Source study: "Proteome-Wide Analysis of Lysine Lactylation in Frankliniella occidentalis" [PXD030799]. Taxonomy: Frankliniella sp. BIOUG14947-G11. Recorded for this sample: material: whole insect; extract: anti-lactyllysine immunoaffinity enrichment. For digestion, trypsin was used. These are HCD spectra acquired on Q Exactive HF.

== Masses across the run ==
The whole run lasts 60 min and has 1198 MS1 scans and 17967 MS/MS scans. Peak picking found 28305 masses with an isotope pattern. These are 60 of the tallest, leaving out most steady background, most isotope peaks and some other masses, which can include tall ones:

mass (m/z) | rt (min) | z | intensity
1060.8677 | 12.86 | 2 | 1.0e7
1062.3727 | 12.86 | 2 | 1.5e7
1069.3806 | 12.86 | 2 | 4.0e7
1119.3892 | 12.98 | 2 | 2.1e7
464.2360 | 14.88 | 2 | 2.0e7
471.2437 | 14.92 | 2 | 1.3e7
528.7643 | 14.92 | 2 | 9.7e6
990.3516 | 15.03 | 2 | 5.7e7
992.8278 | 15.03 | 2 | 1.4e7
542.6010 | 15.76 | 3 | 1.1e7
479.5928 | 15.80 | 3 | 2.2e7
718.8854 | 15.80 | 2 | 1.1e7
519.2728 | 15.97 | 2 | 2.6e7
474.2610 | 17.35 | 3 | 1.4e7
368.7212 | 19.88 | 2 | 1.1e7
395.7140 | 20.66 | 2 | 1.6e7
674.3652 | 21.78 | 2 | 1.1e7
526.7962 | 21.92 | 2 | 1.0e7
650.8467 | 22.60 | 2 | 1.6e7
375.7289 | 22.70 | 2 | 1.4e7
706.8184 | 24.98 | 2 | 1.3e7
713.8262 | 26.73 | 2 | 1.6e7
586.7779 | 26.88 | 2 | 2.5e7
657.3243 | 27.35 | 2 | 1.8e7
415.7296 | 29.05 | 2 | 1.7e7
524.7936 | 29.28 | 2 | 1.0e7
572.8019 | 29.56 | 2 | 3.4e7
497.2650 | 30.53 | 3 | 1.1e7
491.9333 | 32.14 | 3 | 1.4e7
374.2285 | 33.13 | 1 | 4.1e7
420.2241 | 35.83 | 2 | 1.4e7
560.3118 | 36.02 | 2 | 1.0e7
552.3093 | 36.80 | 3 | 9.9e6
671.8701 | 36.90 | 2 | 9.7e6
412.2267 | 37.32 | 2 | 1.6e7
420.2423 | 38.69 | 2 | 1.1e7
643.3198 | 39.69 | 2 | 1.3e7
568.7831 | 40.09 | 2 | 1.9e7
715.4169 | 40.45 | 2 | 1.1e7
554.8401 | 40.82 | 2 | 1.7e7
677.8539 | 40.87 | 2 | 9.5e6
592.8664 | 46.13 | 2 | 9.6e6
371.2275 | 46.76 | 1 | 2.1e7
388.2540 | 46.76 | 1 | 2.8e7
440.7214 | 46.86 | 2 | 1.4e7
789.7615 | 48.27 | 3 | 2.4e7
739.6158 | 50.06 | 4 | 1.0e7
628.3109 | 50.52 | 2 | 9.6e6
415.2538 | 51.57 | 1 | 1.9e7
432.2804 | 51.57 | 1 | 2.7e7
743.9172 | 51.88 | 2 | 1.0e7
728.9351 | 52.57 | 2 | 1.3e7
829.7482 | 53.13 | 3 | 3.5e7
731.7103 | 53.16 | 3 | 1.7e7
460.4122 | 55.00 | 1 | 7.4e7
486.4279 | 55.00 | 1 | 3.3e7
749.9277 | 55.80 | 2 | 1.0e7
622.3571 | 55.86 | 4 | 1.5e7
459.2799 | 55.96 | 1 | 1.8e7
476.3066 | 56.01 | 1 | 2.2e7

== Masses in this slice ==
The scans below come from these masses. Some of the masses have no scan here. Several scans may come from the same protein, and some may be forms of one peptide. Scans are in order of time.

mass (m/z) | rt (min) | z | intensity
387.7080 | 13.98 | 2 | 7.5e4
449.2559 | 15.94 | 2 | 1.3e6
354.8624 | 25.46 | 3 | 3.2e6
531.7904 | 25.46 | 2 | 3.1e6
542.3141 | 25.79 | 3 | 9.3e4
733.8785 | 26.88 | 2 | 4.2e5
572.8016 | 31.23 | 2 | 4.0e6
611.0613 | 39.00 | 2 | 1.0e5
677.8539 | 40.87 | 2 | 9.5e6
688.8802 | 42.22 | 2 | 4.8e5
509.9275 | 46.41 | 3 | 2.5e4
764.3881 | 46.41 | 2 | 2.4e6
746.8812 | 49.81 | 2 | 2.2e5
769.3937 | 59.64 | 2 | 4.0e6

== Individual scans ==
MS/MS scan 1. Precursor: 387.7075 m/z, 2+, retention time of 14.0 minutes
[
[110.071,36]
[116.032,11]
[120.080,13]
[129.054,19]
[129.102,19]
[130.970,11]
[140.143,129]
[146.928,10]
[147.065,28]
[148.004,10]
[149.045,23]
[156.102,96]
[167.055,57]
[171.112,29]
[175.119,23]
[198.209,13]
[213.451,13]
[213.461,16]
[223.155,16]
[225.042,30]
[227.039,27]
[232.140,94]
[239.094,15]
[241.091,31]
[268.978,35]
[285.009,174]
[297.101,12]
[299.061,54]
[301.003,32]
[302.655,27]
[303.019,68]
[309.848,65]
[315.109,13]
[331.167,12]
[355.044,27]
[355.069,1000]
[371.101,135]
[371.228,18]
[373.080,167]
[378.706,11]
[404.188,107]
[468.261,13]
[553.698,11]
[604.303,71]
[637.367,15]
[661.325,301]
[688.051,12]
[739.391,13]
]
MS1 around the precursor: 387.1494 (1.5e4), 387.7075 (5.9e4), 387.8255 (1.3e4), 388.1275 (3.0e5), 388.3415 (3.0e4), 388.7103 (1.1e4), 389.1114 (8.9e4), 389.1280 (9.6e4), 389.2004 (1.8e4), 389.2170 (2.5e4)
Interpretation: IGK[Lactyl]GDGR (prob. 90%)
Peak identities:
y6: 661.325
y4: 404.188
y2: 232.140
y5: 604.303
b2: 171.112
y5++: 302.655
y1: 175.119
b3: 371.228
y6++: 331.167
parent-H2O++: 378.706

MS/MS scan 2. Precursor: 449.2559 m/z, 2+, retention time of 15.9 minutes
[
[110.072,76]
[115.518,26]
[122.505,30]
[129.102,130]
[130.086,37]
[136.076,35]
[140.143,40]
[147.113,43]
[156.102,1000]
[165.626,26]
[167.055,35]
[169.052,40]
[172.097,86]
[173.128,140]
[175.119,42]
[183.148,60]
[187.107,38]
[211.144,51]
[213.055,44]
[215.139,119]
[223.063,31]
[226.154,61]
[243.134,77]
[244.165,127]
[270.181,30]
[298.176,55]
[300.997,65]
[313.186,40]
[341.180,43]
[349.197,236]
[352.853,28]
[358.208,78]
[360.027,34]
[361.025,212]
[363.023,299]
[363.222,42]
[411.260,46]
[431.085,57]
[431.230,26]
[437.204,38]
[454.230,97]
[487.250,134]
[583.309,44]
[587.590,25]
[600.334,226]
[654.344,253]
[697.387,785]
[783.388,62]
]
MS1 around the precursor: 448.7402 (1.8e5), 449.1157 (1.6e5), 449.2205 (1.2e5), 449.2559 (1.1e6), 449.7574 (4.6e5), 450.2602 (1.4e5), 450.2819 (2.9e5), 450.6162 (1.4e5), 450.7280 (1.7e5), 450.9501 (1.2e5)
Interpretation: K[Lactyl]PIENPK (prob. 90%)
Peak identities:
y6: 697.387
b5: 654.344
y6++: 349.197
y5: 600.334
a1: 173.128
y4: 487.250
y1-H2O: 129.102
y2: 244.165
int(IE-CO): 215.139
int(PIEN): 454.230
y3: 358.208
int(IE): 243.134
y2-H2O: 226.154
int(PI-CO): 183.148
b2: 298.176
int(PI): 211.144
b3: 411.260
y5-NH3: 583.309
y1: 147.113
y3-NH3: 341.180
y1-NH3: 130.086
a2: 270.181

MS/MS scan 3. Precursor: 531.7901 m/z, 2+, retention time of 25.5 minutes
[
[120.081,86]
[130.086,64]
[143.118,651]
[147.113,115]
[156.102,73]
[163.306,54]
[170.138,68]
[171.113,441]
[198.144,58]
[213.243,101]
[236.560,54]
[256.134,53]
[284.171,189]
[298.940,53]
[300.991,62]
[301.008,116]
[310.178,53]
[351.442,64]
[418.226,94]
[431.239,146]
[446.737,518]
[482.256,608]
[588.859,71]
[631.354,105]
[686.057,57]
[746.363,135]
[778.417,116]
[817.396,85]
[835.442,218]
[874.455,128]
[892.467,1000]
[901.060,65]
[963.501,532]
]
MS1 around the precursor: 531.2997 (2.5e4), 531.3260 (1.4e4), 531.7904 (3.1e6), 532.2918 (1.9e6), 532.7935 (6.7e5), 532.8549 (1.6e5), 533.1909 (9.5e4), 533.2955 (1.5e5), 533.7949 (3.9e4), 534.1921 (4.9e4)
Interpretation: VAGGFK[Lactyl]FHK (prob. 90%)
Peak identities:
y7: 892.467
a2: 143.118
y8++: 482.256
y8: 963.501
y7++: 446.737
b2: 171.113
y6: 835.442
y2: 284.171
y3: 431.239
y5: 778.417
y1: 147.113
y4: 631.354
y6++: 418.226
immonium F: 120.081
y1-NH3: 130.086

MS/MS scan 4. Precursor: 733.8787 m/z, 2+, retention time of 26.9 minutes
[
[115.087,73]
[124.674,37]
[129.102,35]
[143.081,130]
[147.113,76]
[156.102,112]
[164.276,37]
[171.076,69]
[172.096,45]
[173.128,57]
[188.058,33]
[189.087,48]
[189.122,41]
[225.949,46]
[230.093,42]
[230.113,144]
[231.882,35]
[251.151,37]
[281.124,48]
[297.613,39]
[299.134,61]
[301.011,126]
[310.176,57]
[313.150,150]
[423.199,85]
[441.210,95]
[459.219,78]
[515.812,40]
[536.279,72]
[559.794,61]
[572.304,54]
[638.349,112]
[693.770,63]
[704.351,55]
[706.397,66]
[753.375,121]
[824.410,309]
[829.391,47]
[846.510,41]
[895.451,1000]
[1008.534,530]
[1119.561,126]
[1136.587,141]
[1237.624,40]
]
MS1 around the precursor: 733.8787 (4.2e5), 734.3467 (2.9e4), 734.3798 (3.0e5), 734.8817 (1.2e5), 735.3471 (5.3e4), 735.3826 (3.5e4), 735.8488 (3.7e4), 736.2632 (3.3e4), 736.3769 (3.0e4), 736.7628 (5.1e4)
Interpretation: AASTQIAADK[Lactyl]QYK (prob. 90%)
Peak identities:
y7: 895.451
y8: 1008.534
y6: 824.410
b4-H2O: 313.150
b3: 230.113
y9: 1136.587
b2: 143.081
y9-NH3: 1119.561
y5: 753.375
y4: 638.349
b5-H2O: 441.210
b5: 459.219
y1: 147.113
a2: 115.087
int(ST-H2O): 171.076
y9-H2O++: 559.794
y2: 310.176
b6: 572.304
int(ST): 189.087
b9: 829.391
y10: 1237.624
y1-H2O: 129.102

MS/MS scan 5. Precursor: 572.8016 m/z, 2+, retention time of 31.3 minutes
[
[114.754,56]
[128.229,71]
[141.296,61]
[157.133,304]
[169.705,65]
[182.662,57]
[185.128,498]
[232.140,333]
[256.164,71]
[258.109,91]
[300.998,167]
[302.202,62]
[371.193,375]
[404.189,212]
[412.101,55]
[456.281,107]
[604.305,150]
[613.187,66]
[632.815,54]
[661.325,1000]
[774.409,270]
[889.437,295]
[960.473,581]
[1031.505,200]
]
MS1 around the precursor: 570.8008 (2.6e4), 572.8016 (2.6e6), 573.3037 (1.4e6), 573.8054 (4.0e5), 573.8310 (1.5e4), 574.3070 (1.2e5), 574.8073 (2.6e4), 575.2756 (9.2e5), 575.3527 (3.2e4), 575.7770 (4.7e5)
Compared with scan 1, the neutral mass is about 370.19 Da heavier. The peaks in common include scan 1's y2, y4, y5 and y6.
Interpretation: LAADIGK[Lactyl]GDGR (prob. 90%)
Peak identities:
y6: 661.325
y9: 960.473
b2: 185.128
b4: 371.193
y2: 232.140
a2: 157.133
y8: 889.437
y7: 774.409
y4: 404.189
y10: 1031.505
y5: 604.305
int(AAD): 258.109
b3: 256.164

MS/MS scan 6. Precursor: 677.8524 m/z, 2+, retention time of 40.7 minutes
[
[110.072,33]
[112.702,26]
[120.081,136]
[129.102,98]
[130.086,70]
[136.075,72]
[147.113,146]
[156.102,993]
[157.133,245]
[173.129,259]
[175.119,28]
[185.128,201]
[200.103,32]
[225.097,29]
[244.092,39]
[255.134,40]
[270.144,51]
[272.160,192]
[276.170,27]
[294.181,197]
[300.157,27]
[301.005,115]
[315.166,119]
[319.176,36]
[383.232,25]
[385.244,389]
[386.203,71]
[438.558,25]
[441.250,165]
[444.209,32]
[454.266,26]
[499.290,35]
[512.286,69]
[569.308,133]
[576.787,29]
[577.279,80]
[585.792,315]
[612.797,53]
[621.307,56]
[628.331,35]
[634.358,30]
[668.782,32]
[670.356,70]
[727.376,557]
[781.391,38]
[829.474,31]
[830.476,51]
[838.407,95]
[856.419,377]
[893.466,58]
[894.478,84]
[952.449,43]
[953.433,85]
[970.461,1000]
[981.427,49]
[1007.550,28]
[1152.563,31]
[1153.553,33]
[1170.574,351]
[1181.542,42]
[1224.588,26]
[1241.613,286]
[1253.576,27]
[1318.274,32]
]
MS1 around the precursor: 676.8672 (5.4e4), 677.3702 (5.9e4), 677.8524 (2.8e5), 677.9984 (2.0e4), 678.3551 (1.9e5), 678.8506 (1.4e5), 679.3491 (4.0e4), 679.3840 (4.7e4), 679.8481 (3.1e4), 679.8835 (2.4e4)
Interpretation: IAK[Lactyl]NEGTGAFFK (prob. 90%)
Peak identities:
y9: 970.461
y7: 727.376
b3: 385.244
y8: 856.419
y10: 1170.574
y10++: 585.792
y11: 1241.613
a2: 157.133
b2: 185.128
y2: 294.181
int(AK[Lactyl]): 272.160
y3: 441.250
y1: 147.113
immonium F: 120.081
y5: 569.308
int(K[Lactyl]N): 315.166
y1-H2O: 129.102
y8-H2O: 838.407
y9-NH3: 953.433
y10-NH3++: 577.279
int(AK[Lactyl]N): 386.203
y1-NH3: 130.086
y6: 670.356
y4: 512.286
y11++: 621.307
y11-NH3++: 612.797
y9-H2O: 952.449
int(NE): 244.092
b4: 499.290
b5: 628.331
y10-NH3: 1153.553
int(K[Lactyl]NE): 444.209
y10-H2O: 1152.563
y10-H2O++: 576.787
y2-H2O: 276.170
y11-NH3: 1224.588

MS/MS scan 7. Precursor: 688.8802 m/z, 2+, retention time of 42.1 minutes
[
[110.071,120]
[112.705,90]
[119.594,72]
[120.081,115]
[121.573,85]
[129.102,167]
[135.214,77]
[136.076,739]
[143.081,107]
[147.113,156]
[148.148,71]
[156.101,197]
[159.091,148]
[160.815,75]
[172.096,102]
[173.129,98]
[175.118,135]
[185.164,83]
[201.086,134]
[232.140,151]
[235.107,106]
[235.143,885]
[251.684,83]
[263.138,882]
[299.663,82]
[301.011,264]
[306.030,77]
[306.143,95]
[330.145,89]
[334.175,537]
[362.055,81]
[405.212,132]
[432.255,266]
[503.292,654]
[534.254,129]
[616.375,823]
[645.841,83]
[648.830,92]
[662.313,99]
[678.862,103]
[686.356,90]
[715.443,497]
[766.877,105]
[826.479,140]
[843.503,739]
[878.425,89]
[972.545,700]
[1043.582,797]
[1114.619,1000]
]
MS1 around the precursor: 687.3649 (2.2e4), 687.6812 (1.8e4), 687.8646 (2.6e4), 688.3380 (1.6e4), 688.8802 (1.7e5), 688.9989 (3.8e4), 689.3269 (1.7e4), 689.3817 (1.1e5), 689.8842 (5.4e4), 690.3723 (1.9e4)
Interpretation: VYAAEQVLAK[Lactyl]GR (prob. 90%)
Peak identities:
y10: 1114.619
a2: 235.143
b2: 263.138
y5: 616.375
y9: 1043.582
y7: 843.503
immonium Y: 136.076
y8: 972.545
y4: 503.292
b3: 334.175
y6: 715.443
y3: 432.255
y2: 232.140
y7-NH3: 826.479
y1: 175.118
int(AE): 201.086
b4: 405.212
b5: 534.254
int(AA): 143.081
int(YA): 235.107
b6: 662.313
int(YAA): 306.143

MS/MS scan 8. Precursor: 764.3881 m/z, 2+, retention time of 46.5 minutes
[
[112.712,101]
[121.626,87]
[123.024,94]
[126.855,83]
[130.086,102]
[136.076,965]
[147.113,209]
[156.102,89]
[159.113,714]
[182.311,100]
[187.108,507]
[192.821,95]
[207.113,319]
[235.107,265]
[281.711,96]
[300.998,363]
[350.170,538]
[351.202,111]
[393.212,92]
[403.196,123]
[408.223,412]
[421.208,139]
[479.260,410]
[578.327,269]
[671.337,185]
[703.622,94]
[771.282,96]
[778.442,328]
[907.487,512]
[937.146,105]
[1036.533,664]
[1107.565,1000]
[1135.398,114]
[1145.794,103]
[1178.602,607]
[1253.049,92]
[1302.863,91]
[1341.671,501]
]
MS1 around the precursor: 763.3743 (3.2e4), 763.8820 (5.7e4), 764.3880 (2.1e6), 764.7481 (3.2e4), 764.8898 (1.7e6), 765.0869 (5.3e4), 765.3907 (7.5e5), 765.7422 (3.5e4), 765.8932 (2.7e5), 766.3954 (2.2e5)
Interpretation: SVYAAEEK[Lactyl]VAGGFK (prob. 90%)
Peak identities:
y10: 1107.565
immonium Y: 136.076
a2: 159.113
y9: 1036.533
y11: 1178.602
b3: 350.170
y8: 907.487
b2: 187.108
y12: 1341.671
y4: 408.223
y5: 479.260
y7: 778.442
int(YA-CO): 207.113
y6: 578.327
int(YA): 235.107
y1: 147.113
y12++: 671.337
b4: 421.208
b4-H2O: 403.196
y3: 351.202
y1-NH3: 130.086
a4: 393.212

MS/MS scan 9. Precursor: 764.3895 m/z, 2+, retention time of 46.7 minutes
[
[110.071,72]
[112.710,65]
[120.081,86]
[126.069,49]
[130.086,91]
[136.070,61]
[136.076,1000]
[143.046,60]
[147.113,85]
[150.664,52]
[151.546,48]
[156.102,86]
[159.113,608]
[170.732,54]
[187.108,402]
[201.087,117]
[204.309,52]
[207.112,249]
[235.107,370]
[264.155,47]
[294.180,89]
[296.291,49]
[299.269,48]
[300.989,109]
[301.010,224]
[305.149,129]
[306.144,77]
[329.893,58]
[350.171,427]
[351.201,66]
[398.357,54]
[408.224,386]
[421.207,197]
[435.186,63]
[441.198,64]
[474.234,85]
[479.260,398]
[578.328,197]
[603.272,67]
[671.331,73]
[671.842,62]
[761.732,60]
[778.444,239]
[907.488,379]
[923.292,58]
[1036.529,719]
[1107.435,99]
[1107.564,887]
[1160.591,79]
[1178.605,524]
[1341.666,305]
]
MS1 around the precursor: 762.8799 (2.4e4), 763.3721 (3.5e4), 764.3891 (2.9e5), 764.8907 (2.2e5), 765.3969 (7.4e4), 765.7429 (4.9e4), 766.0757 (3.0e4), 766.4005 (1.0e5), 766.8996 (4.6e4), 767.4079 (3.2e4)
The same precursor as scan 8 and at about the same time. Shared peaks include that scan's y6, y7, y8, y9, y10, y11, y12 and y12++.
Interpretation: SVYAAEEK[Lactyl]VAGGFK (prob. 90%)
Peak identities:
immonium Y: 136.076
y10: 1107.564
y9: 1036.529
a2: 159.113
y11: 1178.605
b3: 350.171
b2: 187.108
y5: 479.260
y4: 408.224
y8: 907.488
int(YA): 235.107
y12: 1341.666
int(YA-CO): 207.112
y7: 778.444
y6: 578.328
b4: 421.207
int(AE): 201.087
y1-NH3: 130.086
y2: 294.180
immonium F: 120.081
b5-H2O: 474.234
y1: 147.113
y11-H2O: 1160.591
int(YAA): 306.144
y12++: 671.331
b6-H2O: 603.272
y3: 351.201
int(YAAE): 435.186

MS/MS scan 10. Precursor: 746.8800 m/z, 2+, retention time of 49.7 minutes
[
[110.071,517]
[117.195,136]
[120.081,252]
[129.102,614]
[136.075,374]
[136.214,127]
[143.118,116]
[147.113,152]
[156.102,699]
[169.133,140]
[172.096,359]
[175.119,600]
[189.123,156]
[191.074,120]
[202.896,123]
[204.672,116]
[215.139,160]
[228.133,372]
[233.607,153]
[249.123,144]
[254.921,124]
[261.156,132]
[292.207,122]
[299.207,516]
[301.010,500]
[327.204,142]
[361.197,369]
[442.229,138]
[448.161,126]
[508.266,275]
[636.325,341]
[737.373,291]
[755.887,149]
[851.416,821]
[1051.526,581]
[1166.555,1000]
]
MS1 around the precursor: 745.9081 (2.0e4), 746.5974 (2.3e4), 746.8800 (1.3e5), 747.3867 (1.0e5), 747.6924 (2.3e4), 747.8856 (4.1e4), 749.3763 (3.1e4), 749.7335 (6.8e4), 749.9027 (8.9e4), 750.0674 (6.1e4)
Interpretation: LGGVDK[Lactyl]NTQFWR (prob. 90%)
Peak identities:
y8: 1166.555
y6: 851.416
y1: 175.119
y7: 1051.526
a4: 299.207
b3: 228.133
y2: 361.197
y4: 636.325
y5: 737.373
y3: 508.266
immonium F: 120.081
b4: 327.204
b5: 442.229
a2: 143.118

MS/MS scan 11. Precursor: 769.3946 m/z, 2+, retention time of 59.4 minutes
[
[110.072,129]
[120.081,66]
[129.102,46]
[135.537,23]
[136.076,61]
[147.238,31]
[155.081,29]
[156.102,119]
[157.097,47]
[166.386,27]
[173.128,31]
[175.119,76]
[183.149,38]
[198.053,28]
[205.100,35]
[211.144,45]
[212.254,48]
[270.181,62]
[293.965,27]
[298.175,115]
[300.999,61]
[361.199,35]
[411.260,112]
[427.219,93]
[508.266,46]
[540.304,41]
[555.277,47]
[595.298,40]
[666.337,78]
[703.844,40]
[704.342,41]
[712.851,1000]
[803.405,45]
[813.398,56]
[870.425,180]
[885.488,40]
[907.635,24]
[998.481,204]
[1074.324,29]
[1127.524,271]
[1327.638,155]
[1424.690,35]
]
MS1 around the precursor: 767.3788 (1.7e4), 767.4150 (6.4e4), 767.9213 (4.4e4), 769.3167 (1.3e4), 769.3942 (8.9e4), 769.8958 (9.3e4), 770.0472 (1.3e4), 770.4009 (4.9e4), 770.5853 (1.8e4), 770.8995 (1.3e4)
Interpretation: IPK[Lactyl]EQGFASFWR (prob. 90%)
Peak identities:
y11++: 712.851
y9: 1127.524
y8: 998.481
y7: 870.425
y10: 1327.638
int(PK[Lactyl]): 298.175
b3: 411.260
int(PK[Lactyl]E): 427.219
y5: 666.337
y1: 175.119
immonium F: 120.081
int(PK[Lactyl]-CO): 270.181
y6: 813.398
int(PK[Lactyl]EQ): 555.277
y3: 508.266
b2: 211.144
b4: 540.304
y11-NH3++: 704.342
y4: 595.298
y11-H2O++: 703.844
a2: 183.149
y2: 361.199
y11: 1424.690

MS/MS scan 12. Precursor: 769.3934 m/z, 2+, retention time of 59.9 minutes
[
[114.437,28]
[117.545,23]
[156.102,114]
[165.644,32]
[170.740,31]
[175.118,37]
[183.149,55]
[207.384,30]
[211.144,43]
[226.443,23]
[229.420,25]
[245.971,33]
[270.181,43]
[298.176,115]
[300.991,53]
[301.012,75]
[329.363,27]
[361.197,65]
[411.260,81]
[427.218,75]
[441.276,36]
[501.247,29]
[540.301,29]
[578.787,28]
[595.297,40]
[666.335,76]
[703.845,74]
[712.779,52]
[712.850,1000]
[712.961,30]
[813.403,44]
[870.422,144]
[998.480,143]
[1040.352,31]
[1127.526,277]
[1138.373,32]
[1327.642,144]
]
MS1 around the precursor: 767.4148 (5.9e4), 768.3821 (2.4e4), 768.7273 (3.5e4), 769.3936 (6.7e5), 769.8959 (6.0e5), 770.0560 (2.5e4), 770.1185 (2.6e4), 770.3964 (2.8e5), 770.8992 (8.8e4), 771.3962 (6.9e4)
Same precursor as scan 11 and at about the same time. Recurring here: that scan's y4, y5, y6, y7, y8, y9, y10 and y11++.
Interpretation: IPK[Lactyl]EQGFASFWR (prob. 90%)
Peak identities:
y11++: 712.850
y9: 1127.526
y7: 870.422
y10: 1327.642
y8: 998.480
int(PK[Lactyl]): 298.176
b3: 411.260
y5: 666.335
int(PK[Lactyl]E): 427.218
y11-H2O++: 703.845
y2: 361.197
a2: 183.149
y6: 813.403
b2: 211.144
int(PK[Lactyl]-CO): 270.181
y4: 595.297
y1: 175.118
b4: 540.301

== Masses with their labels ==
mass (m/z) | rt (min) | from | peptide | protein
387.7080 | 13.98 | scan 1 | IGK[Lactyl]GDGR | ADP/ATP translocase (A0A6J1S5C5)
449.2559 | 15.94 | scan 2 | K[Lactyl]PIENPK | Cysteine-rich protein 1 (A0AAE1LN29)
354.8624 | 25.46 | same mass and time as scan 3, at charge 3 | VAGGFK[Lactyl]FHK | Cysteine-rich protein 1 (A0AAE1LN29)
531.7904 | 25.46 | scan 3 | VAGGFK[Lactyl]FHK | Cysteine-rich protein 1 (A0AAE1LN29)
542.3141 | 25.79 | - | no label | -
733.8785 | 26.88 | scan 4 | AASTQIAADK[Lactyl]QYK | ADP/ATP translocase (A0A6J1S5C5)
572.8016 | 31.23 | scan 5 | LAADIGK[Lactyl]GDGR | ADP/ATP translocase (A0A6J1S5C5)
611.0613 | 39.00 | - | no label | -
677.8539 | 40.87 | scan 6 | IAK[Lactyl]NEGTGAFFK | ADP/ATP translocase (A0A6J1S5C5)
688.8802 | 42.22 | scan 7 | VYAAEQVLAK[Lactyl]GR | Cysteine-rich protein 1 (A0AAE1LN29)
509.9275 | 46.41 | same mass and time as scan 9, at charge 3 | SVYAAEEK[Lactyl]VAGGFK | Cysteine-rich protein 1 (A0AAE1LN29)
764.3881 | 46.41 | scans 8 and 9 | SVYAAEEK[Lactyl]VAGGFK | Cysteine-rich protein 1 (A0AAE1LN29)
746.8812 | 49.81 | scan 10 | LGGVDK[Lactyl]NTQFWR | ADP/ATP translocase (A0A6J1S5C5)
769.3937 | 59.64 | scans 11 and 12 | IPK[Lactyl]EQGFASFWR | ADP/ATP translocase (A0A6J1S5C5)

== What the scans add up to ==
- Scans 1, 4, 5, 6, 10, 11 and 12: 6 peptides of ADP/ATP translocase (LOC113203461, A0A6J1S5C5, Frankliniella occidentalis). These scans cover residues 41-53, 62-73, 101-112, 142-152 and 261-272 of its 298 residues.
- Scans 2, 3, 7, 8 and 9: 4 peptides of Cysteine-rich protein 1 (KUF71_013667, A0AAE1LN29, Frankliniella fusca). These scans cover residues 4-10, 17-33 and 279-290 of its 547 residues.